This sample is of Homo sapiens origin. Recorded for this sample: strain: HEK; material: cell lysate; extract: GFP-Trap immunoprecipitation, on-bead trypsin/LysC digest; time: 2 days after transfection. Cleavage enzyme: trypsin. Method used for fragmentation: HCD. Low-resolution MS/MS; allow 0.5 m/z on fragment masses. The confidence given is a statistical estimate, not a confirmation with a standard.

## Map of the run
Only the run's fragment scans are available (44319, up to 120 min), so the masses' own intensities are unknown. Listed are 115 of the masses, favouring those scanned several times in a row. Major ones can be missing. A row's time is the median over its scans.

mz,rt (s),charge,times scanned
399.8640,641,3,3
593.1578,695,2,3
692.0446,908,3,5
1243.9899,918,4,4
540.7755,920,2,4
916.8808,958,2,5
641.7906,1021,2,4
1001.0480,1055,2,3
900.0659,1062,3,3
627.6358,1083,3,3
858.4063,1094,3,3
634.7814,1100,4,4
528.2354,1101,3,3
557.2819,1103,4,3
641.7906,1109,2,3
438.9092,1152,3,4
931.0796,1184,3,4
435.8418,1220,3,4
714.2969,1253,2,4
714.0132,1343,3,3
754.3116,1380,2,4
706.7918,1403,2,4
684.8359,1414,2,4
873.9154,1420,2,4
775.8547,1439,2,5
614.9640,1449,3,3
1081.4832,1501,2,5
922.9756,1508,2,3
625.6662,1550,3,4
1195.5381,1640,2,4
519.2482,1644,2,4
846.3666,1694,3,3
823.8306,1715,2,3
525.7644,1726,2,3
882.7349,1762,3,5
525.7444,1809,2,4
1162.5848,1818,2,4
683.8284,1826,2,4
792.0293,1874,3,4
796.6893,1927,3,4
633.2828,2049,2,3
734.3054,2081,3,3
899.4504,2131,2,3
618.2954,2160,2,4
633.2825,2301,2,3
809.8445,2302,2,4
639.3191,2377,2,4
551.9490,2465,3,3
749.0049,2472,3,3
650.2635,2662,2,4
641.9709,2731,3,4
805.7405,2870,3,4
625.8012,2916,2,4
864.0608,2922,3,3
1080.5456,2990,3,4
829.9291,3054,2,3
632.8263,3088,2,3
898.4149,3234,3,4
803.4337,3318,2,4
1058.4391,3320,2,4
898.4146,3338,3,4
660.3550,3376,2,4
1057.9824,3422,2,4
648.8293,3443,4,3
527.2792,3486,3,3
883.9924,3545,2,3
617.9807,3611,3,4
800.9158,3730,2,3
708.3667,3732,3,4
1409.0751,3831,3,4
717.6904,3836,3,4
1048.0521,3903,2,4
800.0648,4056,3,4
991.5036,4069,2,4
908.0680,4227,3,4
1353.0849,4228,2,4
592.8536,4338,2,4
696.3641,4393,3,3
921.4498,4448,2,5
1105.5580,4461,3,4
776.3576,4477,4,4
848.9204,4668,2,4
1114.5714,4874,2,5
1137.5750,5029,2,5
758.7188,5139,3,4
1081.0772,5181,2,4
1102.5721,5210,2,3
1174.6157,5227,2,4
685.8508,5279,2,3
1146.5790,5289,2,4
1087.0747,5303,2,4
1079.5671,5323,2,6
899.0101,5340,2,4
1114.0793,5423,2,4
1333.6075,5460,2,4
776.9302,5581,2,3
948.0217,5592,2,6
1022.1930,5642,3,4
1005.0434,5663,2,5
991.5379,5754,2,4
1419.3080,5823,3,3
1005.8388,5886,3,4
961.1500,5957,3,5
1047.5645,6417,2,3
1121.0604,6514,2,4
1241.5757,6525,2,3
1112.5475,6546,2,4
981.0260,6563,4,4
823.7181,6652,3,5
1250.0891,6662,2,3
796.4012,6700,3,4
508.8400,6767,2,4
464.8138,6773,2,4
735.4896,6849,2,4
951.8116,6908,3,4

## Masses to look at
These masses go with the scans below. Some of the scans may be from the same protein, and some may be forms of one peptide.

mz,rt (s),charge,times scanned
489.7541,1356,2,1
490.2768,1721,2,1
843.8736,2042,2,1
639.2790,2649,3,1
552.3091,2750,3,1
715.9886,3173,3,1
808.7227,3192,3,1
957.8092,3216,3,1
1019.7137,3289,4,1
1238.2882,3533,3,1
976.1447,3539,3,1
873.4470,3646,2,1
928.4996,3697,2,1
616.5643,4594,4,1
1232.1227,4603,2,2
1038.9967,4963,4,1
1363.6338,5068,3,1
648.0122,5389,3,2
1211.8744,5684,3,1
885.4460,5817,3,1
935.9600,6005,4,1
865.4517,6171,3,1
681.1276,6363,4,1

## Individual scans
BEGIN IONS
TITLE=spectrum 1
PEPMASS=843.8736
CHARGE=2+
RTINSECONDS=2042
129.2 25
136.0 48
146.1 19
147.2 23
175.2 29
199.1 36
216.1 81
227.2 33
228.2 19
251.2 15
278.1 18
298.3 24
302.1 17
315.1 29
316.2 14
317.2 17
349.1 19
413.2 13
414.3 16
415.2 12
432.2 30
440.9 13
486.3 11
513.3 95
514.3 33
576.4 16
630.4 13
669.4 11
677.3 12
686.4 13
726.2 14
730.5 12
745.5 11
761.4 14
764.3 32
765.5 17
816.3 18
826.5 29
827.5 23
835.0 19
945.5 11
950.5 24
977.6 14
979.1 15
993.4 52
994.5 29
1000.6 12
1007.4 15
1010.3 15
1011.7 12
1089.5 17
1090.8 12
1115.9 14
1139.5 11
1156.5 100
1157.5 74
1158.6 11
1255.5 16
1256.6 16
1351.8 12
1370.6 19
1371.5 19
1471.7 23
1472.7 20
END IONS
Possible identities:
* SQTDVYNDSTNLACR (probable)
Peak labels: y1 +R (175.2), y2 +C (278.1), y3 +A (349.1), y5 +NL (576.4), y7 +ST (764.3), y9 +ND (993.4), y10 +Y (1156.5), y11 +V (1255.5), y12 +D (1370.6), y13 +T (1471.7), b2 +SQ (216.1), b3 +T (317.2), b4 +D (432.2), b9 (1010.3), y10-17 (1139.5), b2-17 (199.1), b5-18 (513.3), y6 or b6-17 (677.3), p-18^2 (835.0), immonium Y (136.0), b5-18 13C (514.3), y7 13C (765.5), y9 13C (994.5), y10 13C (1157.5), y11 13C (1256.6), y12 13C (1371.5), y13 13C (1472.7)

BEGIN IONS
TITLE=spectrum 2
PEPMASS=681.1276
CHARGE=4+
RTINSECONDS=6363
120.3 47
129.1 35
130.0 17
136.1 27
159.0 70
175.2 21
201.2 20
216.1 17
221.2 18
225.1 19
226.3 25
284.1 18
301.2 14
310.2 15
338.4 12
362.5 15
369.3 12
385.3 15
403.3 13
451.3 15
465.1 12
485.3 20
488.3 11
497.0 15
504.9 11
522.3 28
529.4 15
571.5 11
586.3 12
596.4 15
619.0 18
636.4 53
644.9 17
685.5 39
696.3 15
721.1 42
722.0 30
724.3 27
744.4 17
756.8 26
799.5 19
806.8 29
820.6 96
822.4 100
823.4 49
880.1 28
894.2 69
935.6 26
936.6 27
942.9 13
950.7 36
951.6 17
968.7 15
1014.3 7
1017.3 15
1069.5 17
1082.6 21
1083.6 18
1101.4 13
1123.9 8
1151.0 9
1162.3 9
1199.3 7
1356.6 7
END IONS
Possible identities:
* KGETIFVERPLVAAQFLWNALYR (secure)
Peak labels: y1 +R (175.2), y3 +LY (451.3), y3^2 (226.3), y4 +A (522.3), y5 +N (636.4), y6 +W (822.4), y7 +L (935.6), y8 +F (1082.6), b5 (529.4), b12^2 (685.5), b13^2 +A (721.1), b14^2 +A (756.8), b14^3 (504.9), b15^2 +Q (820.6), b16^2 +F (894.2), b17^2 +L (950.7), b18^3 +W (696.3), y17-18^2 (1014.3), immonium F (120.3), immonium Y (136.1), immonium W (159.0), y6 13C (823.4), y8 13C (1083.6)

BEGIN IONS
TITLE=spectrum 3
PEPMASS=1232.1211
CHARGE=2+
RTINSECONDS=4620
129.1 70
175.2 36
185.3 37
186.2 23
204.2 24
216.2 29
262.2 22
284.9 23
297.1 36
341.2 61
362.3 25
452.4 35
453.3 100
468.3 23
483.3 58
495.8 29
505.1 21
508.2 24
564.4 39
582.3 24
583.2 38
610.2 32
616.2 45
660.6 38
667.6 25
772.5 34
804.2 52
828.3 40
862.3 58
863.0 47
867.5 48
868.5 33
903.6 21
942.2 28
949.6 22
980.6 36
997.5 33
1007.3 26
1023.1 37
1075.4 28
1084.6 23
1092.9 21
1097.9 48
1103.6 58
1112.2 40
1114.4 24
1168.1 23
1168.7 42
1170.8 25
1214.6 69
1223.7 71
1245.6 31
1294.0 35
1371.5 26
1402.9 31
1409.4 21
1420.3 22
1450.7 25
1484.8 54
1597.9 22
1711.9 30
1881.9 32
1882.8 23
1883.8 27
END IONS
Possible identities:
* [+42.0106]-SKGPAVGIDLGTTYSCVGVFQHGK (probable)
Peak labels: y2 +GK (204.2), y3 +H (341.2), y5 +FQ (616.2), y7 +GV (772.5), y16 (1711.9), y18 +GI (1881.9), y21^2 +PAV (1075.4), y22^2 +G (1103.6), y23^2 +K (1168.1), b5 (483.3), b6 +V (582.3), b9 +GID (867.5), b10 +L (980.6), b14 (1402.9), y1-18 (129.1), b3-18 (297.1), b6-18 (564.4), b9 13C (868.5), y18 13C (1882.8)

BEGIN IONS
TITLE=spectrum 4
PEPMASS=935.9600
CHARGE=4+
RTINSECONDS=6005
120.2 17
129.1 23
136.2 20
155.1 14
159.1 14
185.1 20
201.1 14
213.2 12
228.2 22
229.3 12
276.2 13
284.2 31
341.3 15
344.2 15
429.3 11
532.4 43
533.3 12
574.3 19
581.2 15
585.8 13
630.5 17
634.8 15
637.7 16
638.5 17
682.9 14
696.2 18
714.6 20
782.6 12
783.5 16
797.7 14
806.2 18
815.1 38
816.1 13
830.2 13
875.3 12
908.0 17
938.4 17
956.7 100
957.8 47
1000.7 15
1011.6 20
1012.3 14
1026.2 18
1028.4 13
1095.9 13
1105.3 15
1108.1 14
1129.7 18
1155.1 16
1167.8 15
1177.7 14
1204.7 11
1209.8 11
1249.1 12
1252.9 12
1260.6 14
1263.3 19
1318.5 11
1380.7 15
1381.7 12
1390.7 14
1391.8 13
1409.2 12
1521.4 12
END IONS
Possible identities:
* LNLLQSHPQEVMYFQPGEPFGSVEDDHIPFLR picked at isotope +1 (uncertain)
* LNLLQSHPQ(deam)EVMYFQPGEPFGSVEDDHIPFLR (outside chance)
* LNLLQ(deam)SHPQEVMYFQPGEPFGSVEDDHIPFLR (outside chance)
Peak labels (first sequence): y4 (532.4), y6 +HI (782.6), y14^2 (815.1), y16^2 +GE (908.0), y17^2 +P (956.7), y31^3 (1209.8), b2 +LN (228.2), b3 +L (341.3), b11^2 (630.5), b12 +M (1390.7), b12^2 (696.2), b19^2 (1105.3), y18-18^2 (1011.6), y8 or y18-17^2 (1012.3), immonium F (120.2), immonium Y (136.2), y4 13C (533.3), b12 13C (1391.8)

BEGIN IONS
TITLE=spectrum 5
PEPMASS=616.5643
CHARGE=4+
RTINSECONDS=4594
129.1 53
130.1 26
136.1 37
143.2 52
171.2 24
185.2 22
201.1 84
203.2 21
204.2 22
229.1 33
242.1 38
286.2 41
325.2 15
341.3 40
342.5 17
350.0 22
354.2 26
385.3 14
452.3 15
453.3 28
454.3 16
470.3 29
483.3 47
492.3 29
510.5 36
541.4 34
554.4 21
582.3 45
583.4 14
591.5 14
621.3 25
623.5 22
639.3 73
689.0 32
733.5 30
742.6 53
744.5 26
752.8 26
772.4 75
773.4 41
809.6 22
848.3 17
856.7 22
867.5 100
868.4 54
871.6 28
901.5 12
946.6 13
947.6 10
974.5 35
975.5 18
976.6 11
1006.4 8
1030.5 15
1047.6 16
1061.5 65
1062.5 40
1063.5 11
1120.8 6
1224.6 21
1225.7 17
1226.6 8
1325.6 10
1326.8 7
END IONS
The same neutral mass as scan 3, at another charge and at about the same time. Shared peaks include that scan's b5, b6, b9, y2, y3 and y7.
Possible identities:
* [+42.0106]-SKGPAVGIDLGTTYSCVGVFQHGK (probable)
Peak labels: y2 +GK (204.2), y3 +H (341.3), y3^2 (171.2), y7 (772.4), y8 +V (871.6), y9 +C (974.5), y10 +S (1061.5), y11 +Y (1224.6), y12 +T (1325.6), y14^2 +GT (742.6), y16^2 +DL (856.7), b5 (483.3), b5^2 (242.1), b6 +V (582.3), b7 +G (639.3), b9 +ID (867.5), y1-18 (129.1), y4-17 (452.3), y14-18^2 (733.5), b7-18 (621.3), b12-18 (1120.8), a6 (554.4), immonium Y (136.1), b6 13C (583.4), y7 13C (773.4), b9 13C (868.4), y9 13C (975.5), y10 13C (1062.5), y11 13C (1225.7), y12 13C (1326.8)

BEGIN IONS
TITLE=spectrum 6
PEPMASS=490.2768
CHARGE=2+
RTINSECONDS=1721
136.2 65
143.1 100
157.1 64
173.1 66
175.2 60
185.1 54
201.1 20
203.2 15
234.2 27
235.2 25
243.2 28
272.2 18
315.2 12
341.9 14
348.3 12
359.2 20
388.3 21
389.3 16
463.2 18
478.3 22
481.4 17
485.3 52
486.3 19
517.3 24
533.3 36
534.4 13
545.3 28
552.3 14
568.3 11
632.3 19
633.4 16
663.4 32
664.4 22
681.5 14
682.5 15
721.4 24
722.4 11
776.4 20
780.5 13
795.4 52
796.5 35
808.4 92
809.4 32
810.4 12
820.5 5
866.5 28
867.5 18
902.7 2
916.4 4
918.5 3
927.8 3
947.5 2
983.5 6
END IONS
Possible identities:
* FSLDAVSLK (uncertain)
Peak labels: y5 (517.3), y6 +D (632.3), b3 +FSL (348.3), b4 +D (463.2), y2-17 (243.2), p-18^2 (481.4)

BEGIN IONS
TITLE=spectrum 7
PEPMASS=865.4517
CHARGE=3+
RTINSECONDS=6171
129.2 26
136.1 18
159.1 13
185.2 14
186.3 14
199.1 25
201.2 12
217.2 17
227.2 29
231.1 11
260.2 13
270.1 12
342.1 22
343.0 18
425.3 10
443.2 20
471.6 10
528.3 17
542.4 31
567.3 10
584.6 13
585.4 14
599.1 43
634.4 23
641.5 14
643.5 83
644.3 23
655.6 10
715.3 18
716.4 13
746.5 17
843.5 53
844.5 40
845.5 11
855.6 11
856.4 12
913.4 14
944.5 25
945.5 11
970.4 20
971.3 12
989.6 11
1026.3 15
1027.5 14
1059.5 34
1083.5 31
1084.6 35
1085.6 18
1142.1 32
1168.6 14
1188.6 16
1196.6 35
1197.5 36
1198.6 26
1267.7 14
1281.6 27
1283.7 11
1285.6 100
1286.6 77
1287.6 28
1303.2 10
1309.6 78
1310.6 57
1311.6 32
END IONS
Possible identities:
* GGDGPMCRPVILLPEDTPPFLELK (probable)
Peak labels: y2 +LK (260.2), y6 (746.5), y7 +P (843.5), y8 +T (944.5), y9 +D (1059.5), y10 +E (1188.6), y11 +P (1285.6), y11^2 (643.5), y17^2 (989.6), b10 (970.4), b11 +I (1083.5), b11^2 (542.4), b12 +L (1196.6), b12^2 (599.1), b13 +L (1309.6), b13^2 (655.6), y11-18 (1267.7), y8 13C (945.5), b10 13C (971.3), y11 13C (1286.6), b13 13C (1310.6)

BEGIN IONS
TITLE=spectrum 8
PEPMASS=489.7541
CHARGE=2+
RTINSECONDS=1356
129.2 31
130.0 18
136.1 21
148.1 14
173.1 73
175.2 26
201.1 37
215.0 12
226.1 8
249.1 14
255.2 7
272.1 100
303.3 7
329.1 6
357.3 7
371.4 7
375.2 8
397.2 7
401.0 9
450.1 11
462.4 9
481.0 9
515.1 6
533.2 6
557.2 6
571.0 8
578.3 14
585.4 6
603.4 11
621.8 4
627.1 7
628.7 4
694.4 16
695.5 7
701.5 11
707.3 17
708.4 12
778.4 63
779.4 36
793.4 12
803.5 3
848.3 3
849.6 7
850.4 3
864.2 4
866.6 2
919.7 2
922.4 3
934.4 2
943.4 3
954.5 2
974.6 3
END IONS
Possible identities:
* SLAEQFQR (secure)
Peak labels: y1 +R (175.2), y2 +Q (303.3), y3 +F (450.1), y4 +Q (578.3), y5 +E (707.3), y6 +A (778.4), b2 +SL (201.1), b3 +A (272.1), b4 +E (401.0), b3-17 (255.2), a2 (173.1), p-18^2 (481.0), y6 13C (779.4)

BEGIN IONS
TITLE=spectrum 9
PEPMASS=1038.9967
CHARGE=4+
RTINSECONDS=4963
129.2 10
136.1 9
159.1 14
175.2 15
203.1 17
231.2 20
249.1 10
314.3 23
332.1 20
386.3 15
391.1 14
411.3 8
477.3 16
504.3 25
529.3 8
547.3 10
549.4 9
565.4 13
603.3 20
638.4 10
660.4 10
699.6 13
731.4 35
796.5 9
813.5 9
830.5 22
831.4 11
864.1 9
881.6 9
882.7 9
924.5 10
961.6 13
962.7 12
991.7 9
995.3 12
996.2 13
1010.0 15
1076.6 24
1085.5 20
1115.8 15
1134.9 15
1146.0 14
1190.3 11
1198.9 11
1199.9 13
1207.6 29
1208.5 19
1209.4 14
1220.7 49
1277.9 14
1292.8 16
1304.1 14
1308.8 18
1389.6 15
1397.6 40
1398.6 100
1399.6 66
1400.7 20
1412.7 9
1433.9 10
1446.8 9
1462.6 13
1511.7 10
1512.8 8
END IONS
Possible identities:
* TETYPQGQPVKFPANANSTKEEVEMNWDMVQVLSER (probable)
Peak labels: y1 +R (175.2), y3 +SE (391.1), y4 +L (504.3), y5 +V (603.3), y6 +Q (731.4), y7 +V (830.5), y8 +M (961.6), y9 +D (1076.6), y25^2 (1462.6), y32^3 (1220.7), b2 +TE (231.2), b3 +T (332.1), y7-17 (813.5), b3-18 (314.3), b4-18 (477.3), a2 (203.1), y24^2 or b25^2 (1389.6), immonium Y (136.1), immonium W (159.1), y7 13C (831.4)

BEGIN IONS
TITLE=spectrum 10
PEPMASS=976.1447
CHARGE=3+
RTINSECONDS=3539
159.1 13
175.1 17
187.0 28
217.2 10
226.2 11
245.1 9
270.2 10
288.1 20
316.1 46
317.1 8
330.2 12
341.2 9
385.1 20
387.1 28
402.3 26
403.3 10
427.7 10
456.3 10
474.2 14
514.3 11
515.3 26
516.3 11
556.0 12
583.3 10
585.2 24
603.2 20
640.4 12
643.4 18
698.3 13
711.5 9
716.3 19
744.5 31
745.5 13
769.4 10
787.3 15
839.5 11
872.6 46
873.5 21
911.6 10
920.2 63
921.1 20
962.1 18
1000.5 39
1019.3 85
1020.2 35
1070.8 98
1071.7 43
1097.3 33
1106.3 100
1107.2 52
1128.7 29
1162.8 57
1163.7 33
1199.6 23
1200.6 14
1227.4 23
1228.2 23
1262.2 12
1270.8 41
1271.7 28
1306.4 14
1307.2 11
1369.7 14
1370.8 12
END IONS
Possible identities:
* ADEASELACPTPKEDGLAQQQTQLNLR (probable)
Peak labels: y1 +R (175.1), y3 +NL (402.3), y4 +L (515.3), y5 +Q (643.4), y6 +T (744.5), y7 +Q (872.6), y8 +Q (1000.5), y9 +Q (1128.7), y10 +A (1199.6), y12 +GL (1369.7), y16^2 (920.2), y18^2 +PT (1019.3), y19^2 +C (1070.8), y20^2 +A (1106.3), y21^2 +L (1162.8), y22^2 +E (1227.4), y23^2 +S (1270.8), y24^2 +A (1306.4), b2 +AD (187.0), b3 +E (316.1), b4 +A (387.1), b5 +S (474.2), b6 +E (603.2), b7 +L (716.3), b8 +A (787.3), y2-18 (270.2), b5-18 (456.3), b6-18 (585.2), b7-18 (698.3), a2 (159.1), y2 or a3 (288.1), b8-18 or y21-18^3 (769.4), y4 13C (516.3), y6 13C (745.5), y7 13C (873.5), y10 13C (1200.6)

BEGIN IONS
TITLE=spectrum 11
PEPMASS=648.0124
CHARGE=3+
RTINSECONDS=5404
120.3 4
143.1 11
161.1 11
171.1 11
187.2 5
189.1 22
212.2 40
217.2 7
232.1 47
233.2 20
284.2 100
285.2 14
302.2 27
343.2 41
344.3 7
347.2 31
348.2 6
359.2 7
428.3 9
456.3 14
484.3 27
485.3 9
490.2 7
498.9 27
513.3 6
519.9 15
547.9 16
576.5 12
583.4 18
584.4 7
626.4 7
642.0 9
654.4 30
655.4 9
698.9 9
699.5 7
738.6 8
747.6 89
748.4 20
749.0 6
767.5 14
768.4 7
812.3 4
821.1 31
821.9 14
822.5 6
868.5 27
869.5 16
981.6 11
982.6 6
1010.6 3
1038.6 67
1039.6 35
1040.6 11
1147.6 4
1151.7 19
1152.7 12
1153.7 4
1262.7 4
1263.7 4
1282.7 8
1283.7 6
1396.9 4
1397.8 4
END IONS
Possible identities: unknown

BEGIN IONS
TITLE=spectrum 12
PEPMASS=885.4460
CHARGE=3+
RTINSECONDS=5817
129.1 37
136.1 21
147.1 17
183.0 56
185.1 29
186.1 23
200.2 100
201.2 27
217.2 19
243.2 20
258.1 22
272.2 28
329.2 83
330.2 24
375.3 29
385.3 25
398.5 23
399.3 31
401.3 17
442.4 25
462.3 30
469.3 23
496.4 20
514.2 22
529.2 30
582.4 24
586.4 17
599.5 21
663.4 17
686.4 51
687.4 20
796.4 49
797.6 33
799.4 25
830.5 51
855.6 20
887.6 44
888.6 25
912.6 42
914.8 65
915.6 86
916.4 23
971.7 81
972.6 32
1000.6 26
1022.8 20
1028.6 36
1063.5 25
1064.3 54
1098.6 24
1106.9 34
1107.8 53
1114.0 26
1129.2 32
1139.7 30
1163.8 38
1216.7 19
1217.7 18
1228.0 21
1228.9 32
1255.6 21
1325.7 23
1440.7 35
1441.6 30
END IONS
Possible identities:
* AQELSALLGCEVDADQVILSHSPMK (probable)
Peak labels: y1 +K (147.1), y3 +PM (375.3), y4 +S (462.3), y6 +SH (686.4), y7 +L (799.4), y8 +I (912.6), y10 +QV (1139.7), y12 +AD (1325.7), y12^2 (663.4), y13 +D (1440.7), y14^3 +V (514.2), y17^2 +GCE (914.8), y18^2 +L (971.7), y20^2 +AL (1063.5), y21^2 +S (1106.9), y22^2 +L (1163.8), y23^2 +E (1228.0), b2 +AQ (200.2), b3 +E (329.2), b4 +L (442.4), b5 +S (529.2), y1-18 (129.1), b6-18 or y5-17 (582.4), y6 13C (687.4), y13 13C (1441.6)

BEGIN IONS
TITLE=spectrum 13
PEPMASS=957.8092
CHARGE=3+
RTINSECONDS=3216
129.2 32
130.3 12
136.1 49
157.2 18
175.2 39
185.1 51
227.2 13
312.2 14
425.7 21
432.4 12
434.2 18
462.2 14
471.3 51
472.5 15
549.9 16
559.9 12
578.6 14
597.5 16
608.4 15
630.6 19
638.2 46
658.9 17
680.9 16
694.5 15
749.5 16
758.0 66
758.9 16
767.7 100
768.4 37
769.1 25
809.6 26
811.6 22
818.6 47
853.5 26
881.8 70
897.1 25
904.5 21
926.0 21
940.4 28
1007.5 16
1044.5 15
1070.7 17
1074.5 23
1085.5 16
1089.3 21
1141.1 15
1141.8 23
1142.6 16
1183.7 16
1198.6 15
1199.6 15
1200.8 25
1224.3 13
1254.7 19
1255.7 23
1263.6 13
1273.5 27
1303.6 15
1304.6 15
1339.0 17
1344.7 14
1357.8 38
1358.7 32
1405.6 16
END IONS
Possible identities:
* LAATEQYHQVLCPGPSQDDPLHPLNK (probable)
Peak labels: y4 (471.3), y5 +H (608.4), y7 +PL (818.6), y11 (1263.6), y14^2 +PGP (758.0), y15^2 +C (809.6), b2 +LA (185.1), b10 (1141.8), b11 +L (1254.7), b12 +C (1357.8), y1-18 (129.2), a2 (157.2), immonium Y (136.1), b10 13C (1142.6), b12 13C (1358.7)

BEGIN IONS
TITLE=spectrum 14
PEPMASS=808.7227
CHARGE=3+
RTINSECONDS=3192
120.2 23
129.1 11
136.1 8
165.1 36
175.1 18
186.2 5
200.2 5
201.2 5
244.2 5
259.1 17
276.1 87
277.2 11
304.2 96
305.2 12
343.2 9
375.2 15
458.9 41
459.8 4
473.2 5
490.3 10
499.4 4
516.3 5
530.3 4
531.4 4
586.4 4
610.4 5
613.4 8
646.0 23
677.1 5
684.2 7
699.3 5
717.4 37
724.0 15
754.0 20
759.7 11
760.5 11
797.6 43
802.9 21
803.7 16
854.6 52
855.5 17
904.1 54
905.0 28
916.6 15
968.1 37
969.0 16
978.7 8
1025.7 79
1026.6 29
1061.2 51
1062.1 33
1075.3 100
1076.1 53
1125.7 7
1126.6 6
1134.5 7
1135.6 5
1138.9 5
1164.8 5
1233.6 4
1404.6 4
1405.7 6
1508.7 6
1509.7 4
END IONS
Possible identities:
* FQVDKVNFHMFDVGGQRDER (secure)
Peak labels: y1 +R (175.1), y2 +E (304.2), y8^2 (458.9), y9^2 +D (516.3), y12^2 +HMF (724.0), y13^2 +F (797.6), y14^2 +N (854.6), y15^2 +V (904.1), y16^2 +K (968.1), y16^3 (646.0), y17^2 +D (1025.7), y17^3 (684.2), y18^2 +V (1075.3), y19^2 +Q (1138.9), y19^3 (759.7), b2 +FQ (276.1), b3 +V (375.2), b4 +D (490.3), b6 +KV (717.4), b8 +NF (978.7), b12 (1508.7), b18^2 (1061.2), b19^2 +E (1125.7), b2-17 (259.1), b4-17 (473.2), b6-18 (699.3), y19-18^3 or y19-17^3 (754.0), y8 or b16-18^2 (916.6), p-18^3 (802.9), immonium F (120.2), b12 13C (1509.7)

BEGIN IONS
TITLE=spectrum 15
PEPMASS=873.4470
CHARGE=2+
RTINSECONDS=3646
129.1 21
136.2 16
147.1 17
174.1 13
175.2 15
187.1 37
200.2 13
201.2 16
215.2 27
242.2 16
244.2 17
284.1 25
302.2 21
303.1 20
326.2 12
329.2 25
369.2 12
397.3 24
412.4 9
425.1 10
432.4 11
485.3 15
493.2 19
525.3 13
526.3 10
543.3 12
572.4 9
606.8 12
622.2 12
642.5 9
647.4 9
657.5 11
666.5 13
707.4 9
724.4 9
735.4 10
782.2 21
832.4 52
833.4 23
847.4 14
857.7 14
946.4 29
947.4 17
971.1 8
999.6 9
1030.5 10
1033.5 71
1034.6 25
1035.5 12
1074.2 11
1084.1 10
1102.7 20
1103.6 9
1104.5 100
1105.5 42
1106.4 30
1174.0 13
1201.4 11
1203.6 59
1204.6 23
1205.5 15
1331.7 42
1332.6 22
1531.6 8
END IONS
Possible identities:
* TLSLQVASNPIECSQR (probable)
Peak labels: y1 +R (175.2), y4 +CSQ (493.2), y5 +E (622.2), y6 +I (735.4), y7 +P (832.4), y8 +N (946.4), y9 +S (1033.5), y10 +A (1104.5), y11 +V (1203.6), y12 +Q (1331.7), y12^2 (666.5), y14 +SL (1531.6), b2 +TL (215.2), b3 +S (302.2), b5 +LQ (543.3), b6 +V (642.5), b3-18 (284.1), b4-18 (397.3), b5-18 (525.3), a2 (187.1), y7 13C (833.4), y8 13C (947.4), y9 13C (1034.6), y10 13C (1105.5), y11 13C (1204.6), y12 13C (1332.6)

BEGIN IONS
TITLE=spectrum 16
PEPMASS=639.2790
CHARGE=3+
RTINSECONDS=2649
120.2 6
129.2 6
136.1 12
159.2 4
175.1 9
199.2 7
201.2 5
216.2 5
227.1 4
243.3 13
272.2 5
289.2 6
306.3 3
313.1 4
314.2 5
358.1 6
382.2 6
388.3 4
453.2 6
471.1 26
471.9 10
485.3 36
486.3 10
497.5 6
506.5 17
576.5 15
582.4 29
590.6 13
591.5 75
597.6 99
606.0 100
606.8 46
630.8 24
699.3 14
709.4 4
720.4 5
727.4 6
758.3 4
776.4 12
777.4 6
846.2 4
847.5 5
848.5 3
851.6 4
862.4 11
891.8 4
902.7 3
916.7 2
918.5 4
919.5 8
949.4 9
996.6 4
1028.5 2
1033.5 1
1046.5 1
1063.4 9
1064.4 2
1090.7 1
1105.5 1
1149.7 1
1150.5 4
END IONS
Possible identities: unidentified

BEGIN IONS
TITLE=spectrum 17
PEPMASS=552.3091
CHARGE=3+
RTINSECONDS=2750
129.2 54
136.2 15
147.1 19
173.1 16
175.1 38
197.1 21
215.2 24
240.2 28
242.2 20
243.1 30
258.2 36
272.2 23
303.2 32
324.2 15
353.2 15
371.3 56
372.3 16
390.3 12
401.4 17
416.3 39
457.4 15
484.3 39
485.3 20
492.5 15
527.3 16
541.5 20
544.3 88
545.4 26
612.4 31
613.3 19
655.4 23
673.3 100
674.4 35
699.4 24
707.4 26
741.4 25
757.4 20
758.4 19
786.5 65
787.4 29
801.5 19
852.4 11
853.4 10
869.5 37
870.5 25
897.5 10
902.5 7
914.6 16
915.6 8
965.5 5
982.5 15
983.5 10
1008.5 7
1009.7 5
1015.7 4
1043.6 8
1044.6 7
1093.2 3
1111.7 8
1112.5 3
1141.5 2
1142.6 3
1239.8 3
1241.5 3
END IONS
Possible identities:
* KELLQEQLEQLQR (secure)
Peak labels: y1 +R (175.1), y2 +Q (303.2), y3 +L (416.3), y4 +Q (544.3), y5 +E (673.3), y6 +L (786.5), y7 +Q (914.6), y8 +E (1043.6), y11^2 +LLQ (699.4), b2 +KE (258.2), b4 +LL (484.3), b4^2 (243.1), b5 +Q (612.4), b6 +E (741.4), b7 +Q (869.5), b8 +L (982.5), b9 +E (1111.7), b10 +Q (1239.8), y4-17 (527.3), y5-18 (655.4), y7-17 (897.5), b2-18 (240.2), b3-18 (353.2), b7-17 (852.4), b8-17 (965.5), b3 or b6^2 (371.3), y4 13C (545.4), y5 13C (674.4), y6 13C (787.4), b7 13C (870.5), y7 13C (915.6), b8 13C (983.5)

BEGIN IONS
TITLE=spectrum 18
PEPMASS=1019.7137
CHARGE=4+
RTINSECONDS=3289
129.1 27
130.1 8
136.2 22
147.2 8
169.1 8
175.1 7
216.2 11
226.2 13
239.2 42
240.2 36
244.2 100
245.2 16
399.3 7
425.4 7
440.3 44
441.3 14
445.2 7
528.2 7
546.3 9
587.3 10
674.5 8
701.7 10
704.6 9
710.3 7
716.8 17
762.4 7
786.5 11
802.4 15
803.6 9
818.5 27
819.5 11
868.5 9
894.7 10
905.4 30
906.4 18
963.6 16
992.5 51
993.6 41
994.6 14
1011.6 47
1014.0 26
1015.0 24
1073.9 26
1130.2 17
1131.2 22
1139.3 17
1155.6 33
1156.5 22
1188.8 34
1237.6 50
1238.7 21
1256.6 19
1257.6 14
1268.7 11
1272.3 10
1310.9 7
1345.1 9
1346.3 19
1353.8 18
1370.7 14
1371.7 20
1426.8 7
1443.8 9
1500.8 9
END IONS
Possible identities:
* QKPATETSMNTASHSLCEQTMVNSENTYSSGSSFPVPK (probable)
Peak labels: y1 +K (147.2), y2 +P (244.2), y4 +PV (440.3), y5 +F (587.3), y8 +GSS (818.5), y9 +S (905.4), y10 +S (992.5), y11 +Y (1155.6), y12 +T (1256.6), y13 +N (1370.7), b4 (425.4), b15^2 (786.5), b17^2 +LC (894.7), b20^2 +EQT (1073.9), b21^2 +M (1139.3), b22^2 +V (1188.8), b25^2 +NSE (1353.8), y2-18 (226.2), b2-18 (239.2), b19-18^2 (1014.0), b21-18^2 (1130.2), y1-18 or b2^2 (129.1), y6 or b13^2 (674.5), b25-17^2 or b25-18^2 (1345.1), immonium Y (136.2), y4 13C (441.3), y8 13C (819.5), y9 13C (906.4), y10 13C (993.6), y11 13C (1156.5), y12 13C (1257.6)

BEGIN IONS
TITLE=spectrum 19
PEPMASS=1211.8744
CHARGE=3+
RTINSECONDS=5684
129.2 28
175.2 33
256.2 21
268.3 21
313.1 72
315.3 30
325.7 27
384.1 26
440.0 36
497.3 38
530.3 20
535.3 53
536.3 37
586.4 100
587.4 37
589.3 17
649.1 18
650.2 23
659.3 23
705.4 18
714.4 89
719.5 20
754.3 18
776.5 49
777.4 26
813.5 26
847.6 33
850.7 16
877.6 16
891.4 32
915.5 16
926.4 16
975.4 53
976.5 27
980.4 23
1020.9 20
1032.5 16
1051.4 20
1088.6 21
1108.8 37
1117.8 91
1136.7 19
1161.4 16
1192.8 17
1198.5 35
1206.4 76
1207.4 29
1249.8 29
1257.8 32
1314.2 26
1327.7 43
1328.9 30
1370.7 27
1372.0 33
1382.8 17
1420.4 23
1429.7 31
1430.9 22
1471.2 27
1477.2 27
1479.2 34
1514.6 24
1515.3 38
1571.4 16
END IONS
Possible identities:
* KADYQAVDDEIEAN(deam)LEEFDISEDDIDDGFRR (outside chance)
* KADYQAVDDEIEANLEEFDISEDDIDDGFRR picked at isotope +1 (outside chance)
Peak labels (first sequence): y1 +R (175.2), y4 +GFR (535.3), y4^2 (268.3), y5 +D (650.2), y5^2 (325.7), y7^2 +ID (440.0), y8^2 +D (497.3), y9 +D (1108.8), y12^2 +ISE (719.5), y14^2 +FD (850.7), y23^2 (1372.0), y24^2 +D (1429.7), y25^2 +V (1479.2), y26^2 +A (1514.6), b3 +KAD (315.3), b7 (776.5), b8 +D (891.4), b5-17 (589.3), b6-18 (659.3), b18-18^2 (1032.5), b7 13C (777.4)

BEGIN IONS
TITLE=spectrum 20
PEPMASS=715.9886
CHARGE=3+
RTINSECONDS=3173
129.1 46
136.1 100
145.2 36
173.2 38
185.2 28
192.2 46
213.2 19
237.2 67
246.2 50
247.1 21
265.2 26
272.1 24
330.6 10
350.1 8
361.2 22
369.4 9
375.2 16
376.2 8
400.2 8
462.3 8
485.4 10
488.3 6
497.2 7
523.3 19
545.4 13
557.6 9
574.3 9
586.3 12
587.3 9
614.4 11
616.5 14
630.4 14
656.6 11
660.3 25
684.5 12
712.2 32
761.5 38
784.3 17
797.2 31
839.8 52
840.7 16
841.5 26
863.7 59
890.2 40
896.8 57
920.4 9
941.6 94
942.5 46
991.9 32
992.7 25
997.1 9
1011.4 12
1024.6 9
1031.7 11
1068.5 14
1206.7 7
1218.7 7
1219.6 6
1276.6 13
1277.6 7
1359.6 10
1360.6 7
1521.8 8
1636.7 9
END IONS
Possible identities:
* YTCGEAPDYDRSQWLDVK (probable)
Peak labels: y2 +VK (246.2), y3 +D (361.2), y5 +WL (660.3), y5^2 (330.6), y8 +RSQ (1031.7), y9^2 +D (574.3), y12 +PDY (1521.8), y12^2 (761.5), y13^2 +A (797.2), y15^2 +GE (890.2), y16^2 +C (941.6), y17^2 +T (991.9), b2 +YT (265.2), b4^2 +CG (213.2), y1-18 (129.1), b3-18 (350.1), a2 (237.2), immonium Y (136.1)

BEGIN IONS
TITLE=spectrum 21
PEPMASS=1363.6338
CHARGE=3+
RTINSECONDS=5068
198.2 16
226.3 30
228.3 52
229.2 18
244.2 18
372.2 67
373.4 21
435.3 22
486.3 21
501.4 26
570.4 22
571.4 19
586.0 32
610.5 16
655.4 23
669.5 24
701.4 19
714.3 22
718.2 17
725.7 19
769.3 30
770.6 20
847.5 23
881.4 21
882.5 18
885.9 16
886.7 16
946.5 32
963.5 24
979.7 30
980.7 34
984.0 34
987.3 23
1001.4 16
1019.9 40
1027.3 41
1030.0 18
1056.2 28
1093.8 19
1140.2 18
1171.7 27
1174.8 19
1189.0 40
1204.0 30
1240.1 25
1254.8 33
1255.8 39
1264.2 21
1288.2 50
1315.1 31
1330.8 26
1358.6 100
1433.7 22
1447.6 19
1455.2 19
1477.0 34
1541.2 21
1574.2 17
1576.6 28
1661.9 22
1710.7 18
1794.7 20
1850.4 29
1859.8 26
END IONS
Possible identities:
* VQVQDVVLKDEFSSFSELSSASEEDDKEDSAWEPQK picked at isotope +1 (favoured)
* VQVQ(deam)DVVLKDEFSSFSELSSASEEDDKEDSAWEPQK (outside chance)
Deamidation and a 13C precursor both add about 1 Da.
Peak labels (first sequence): y3 +PQK (372.2), y4 +E (501.4), y12 (1447.6), y13 +E (1576.6), y18^2 (1019.9), y27^3 (1027.3), y30^2 +VLK (1710.7), y33^3 +QDV (1254.8), b2 +VQ (228.3), b5 +VQD (570.4), b6 +V (669.5), b8 +VL (881.4), b32^2 (1794.7), b35^3 +EPQ (1315.1), y3 13C (373.4)

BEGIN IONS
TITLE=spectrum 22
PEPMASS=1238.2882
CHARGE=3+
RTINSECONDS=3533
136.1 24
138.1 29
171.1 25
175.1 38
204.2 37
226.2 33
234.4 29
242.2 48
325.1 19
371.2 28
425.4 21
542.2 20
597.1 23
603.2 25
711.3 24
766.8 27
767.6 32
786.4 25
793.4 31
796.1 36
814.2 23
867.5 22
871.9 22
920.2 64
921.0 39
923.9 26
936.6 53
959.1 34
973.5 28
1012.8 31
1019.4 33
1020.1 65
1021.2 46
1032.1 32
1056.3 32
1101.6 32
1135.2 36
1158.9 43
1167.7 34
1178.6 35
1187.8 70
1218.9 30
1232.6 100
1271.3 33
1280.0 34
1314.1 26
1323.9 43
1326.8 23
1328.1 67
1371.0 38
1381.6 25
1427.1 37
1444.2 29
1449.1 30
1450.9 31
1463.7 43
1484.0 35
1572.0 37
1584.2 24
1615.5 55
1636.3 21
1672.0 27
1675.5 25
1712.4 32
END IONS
Possible identities:
* LQELSSKADEASELACPTPKEDGLAQQQTQLNLR picked at isotope +1 (outside chance)
* LQELSSKADEASELACPTPKEDGLAQ[+0.9840]QQTQLNLR (outside chance)
* LQELSSKADEASELACPTPKEDGLAQQ[+0.9840]QTQLNLR (outside chance)
* LQELSSKADEASELACPTPKEDGLAQQQ[+0.9840]TQLNLR (outside chance)
Peak labels (first sequence): y1 +R (175.1), y16^2 (920.2), y18^2 +PT (1019.4), y25^2 (1371.0), y27^2 +AD (1463.7), b2 +LQ (242.2), b3 +E (371.2), b7 (786.4), b10 +ADE (1101.6)

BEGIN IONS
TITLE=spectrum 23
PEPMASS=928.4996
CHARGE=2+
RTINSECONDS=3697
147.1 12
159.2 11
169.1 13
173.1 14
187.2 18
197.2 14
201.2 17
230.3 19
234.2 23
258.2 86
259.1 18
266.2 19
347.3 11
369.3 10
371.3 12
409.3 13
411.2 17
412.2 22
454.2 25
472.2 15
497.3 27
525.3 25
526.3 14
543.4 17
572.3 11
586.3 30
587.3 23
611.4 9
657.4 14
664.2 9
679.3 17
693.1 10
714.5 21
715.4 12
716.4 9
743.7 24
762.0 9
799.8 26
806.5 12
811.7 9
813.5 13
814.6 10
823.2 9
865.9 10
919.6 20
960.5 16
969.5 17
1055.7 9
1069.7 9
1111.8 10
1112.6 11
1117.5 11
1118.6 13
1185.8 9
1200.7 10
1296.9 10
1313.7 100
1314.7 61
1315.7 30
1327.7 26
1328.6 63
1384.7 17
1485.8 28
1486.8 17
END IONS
Possible identities:
* AWITAPVALREGEDLSK (secure)
Peak labels: y1 +K (147.1), y2 +S (234.2), y3 +L (347.3), y10 (1117.5), y12 +PV (1313.7), y12^2 (657.4), y13 +A (1384.7), y13^2 (693.1), y14 +T (1485.8), y14^2 (743.7), b2 +AW (258.2), b3 +I (371.3), b4 +T (472.2), b5 +A (543.4), b4-18 (454.2), b5-18 (525.3), a2 (230.3), p-18^2 (919.6), immonium W (159.2), y12 13C (1314.7), y14 13C (1486.8)

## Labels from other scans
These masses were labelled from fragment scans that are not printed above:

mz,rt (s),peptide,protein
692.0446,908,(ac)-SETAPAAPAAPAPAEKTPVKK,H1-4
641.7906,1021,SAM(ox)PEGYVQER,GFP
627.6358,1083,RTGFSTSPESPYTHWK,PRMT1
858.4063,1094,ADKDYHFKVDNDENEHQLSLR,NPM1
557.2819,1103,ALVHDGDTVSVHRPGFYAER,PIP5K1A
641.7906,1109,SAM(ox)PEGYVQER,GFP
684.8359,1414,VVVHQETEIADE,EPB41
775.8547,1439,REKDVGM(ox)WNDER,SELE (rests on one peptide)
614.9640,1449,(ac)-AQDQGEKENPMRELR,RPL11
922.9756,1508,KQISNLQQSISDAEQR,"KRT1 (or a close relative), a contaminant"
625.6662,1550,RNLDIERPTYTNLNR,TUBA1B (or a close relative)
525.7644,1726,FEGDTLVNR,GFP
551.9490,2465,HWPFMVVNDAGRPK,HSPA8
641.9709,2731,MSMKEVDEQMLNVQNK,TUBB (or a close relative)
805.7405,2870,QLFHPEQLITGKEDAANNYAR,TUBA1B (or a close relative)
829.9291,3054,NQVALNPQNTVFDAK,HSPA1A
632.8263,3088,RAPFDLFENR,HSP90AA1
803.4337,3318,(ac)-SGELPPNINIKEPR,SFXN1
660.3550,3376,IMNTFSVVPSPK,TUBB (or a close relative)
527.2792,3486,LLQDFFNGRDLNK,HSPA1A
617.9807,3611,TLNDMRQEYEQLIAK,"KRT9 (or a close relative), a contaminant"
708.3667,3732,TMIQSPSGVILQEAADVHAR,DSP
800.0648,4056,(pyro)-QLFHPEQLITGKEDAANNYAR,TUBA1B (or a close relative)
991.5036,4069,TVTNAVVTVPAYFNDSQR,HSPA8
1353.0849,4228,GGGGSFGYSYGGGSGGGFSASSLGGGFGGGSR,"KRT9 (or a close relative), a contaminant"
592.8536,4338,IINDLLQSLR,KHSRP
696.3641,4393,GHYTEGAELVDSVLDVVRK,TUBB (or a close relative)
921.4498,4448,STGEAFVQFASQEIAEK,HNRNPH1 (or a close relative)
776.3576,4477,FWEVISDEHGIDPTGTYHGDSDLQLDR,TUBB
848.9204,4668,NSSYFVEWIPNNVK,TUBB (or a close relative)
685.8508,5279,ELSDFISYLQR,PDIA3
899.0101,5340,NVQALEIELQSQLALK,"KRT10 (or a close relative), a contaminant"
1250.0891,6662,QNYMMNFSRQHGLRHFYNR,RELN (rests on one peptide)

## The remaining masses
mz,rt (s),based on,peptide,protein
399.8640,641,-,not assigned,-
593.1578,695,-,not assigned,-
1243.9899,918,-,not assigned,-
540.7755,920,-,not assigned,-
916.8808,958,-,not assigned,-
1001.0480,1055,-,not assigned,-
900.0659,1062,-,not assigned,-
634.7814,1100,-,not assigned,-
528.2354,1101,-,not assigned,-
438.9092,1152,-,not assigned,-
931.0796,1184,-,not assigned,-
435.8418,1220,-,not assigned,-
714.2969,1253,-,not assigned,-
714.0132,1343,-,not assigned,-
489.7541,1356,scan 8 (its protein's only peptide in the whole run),SLAEQFQR,USP54 (rests on one peptide)
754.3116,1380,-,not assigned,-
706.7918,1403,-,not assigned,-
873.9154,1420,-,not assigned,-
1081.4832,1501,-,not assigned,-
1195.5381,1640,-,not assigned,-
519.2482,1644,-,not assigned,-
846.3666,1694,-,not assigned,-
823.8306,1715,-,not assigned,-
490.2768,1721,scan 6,FSLDAVSLK (uncertain),"DYNC1LI1, if the peptide is right"
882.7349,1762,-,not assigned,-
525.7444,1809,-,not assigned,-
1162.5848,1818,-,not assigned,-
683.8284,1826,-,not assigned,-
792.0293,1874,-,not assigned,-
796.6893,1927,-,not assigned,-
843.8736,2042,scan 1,SQTDVYNDSTNLACR,SPAST
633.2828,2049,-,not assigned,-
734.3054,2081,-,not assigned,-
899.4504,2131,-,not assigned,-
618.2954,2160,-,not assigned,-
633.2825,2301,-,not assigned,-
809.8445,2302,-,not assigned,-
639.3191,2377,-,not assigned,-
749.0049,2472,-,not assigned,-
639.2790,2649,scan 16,not assigned,-
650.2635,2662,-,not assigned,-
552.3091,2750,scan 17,KELLQEQLEQLQR,IKBKG
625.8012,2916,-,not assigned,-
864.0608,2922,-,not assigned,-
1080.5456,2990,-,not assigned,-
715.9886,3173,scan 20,YTCGEAPDYDRSQWLDVK,GSTM3
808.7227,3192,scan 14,FQVDKVNFHMFDVGGQRDER,GNAS (or a close relative)
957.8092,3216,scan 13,LAATEQYHQVLCPGPSQDDPLHPLNK,SMYD5
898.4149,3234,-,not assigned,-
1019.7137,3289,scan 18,QKPATETSMNTASHSLCEQTMVNSENTYSSGSSFPVPK,DSG2
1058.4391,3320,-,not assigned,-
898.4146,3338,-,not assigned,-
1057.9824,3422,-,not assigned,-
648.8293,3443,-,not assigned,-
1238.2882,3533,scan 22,LQELSSKADEASELACPTPKEDGLAQQQTQLNLR picked at isotope +1 (only a guess),"FASN, if the peptide is right"
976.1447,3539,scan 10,ADEASELACPTPKEDGLAQQQTQLNLR,FASN
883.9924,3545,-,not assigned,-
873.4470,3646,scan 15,TLSLQVASNPIECSQR,NFATC1
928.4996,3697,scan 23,AWITAPVALREGEDLSK,DSG2
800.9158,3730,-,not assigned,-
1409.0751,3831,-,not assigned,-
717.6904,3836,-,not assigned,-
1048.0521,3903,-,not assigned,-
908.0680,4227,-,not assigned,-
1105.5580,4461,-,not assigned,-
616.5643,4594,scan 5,[+42.0106]-SKGPAVGIDLGTTYSCVGVFQHGK,HSPA8
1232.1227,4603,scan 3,[+42.0106]-SKGPAVGIDLGTTYSCVGVFQHGK,HSPA8
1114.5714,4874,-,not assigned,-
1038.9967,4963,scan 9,TETYPQGQPVKFPANANSTKEEVEMNWDMVQVLSER,SRBD1
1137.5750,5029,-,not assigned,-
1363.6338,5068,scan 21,VQVQDVVLKDEFSSFSELSSASEEDDKEDSAWEPQK picked at isotope +1 (uncertain),"SRBD1, if the peptide is right"
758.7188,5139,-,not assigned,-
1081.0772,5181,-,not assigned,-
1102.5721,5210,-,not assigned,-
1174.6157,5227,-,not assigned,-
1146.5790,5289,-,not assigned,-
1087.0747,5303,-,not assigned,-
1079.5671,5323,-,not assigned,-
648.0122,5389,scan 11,not assigned,-
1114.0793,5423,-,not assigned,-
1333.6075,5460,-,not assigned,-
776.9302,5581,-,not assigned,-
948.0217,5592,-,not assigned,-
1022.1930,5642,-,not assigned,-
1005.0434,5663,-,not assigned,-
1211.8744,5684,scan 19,KADYQAVDDEIEAN(deam)LEEFDISEDDIDDGFRR (only a guess),"CAPN2, if the peptide is right"
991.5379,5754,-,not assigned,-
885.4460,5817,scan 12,AQELSALLGCEVDADQVILSHSPMK,HDHD5
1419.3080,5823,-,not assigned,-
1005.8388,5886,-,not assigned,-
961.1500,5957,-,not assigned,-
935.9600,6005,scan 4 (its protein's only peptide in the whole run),LNLLQSHPQEVMYFQPGEPFGSVEDDHIPFLR picked at isotope +1 (uncertain),"QPCTL, if the peptide is right (rests on one peptide)"
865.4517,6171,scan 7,GGDGPMCRPVILLPEDTPPFLELK,MSH6
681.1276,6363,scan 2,KGETIFVERPLVAAQFLWNALYR,SMYD5
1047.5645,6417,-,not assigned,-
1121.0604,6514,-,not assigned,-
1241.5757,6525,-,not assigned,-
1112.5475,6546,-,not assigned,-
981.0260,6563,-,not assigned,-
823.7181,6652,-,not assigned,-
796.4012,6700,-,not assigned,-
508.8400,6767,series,"likely an ethoxylated polymer, in a series with steps of C2H4O",-
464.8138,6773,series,"likely an ethoxylated polymer, in a series with steps of C2H4O",-
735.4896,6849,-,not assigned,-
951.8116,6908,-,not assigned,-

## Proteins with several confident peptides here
- Scans 2 and 13: 2 peptides of Protein-lysine N-trimethyltransferase SMYD5 (SMYD5, Q6GMV2). These scans cover residues 44-66 and 125-150 of its 418 residues.
- Scans 18 and 23: 2 peptides of Desmoglein-2 (DSG2, Q14126). These scans cover residues 50-66 and 855-892 of its 1118 residues.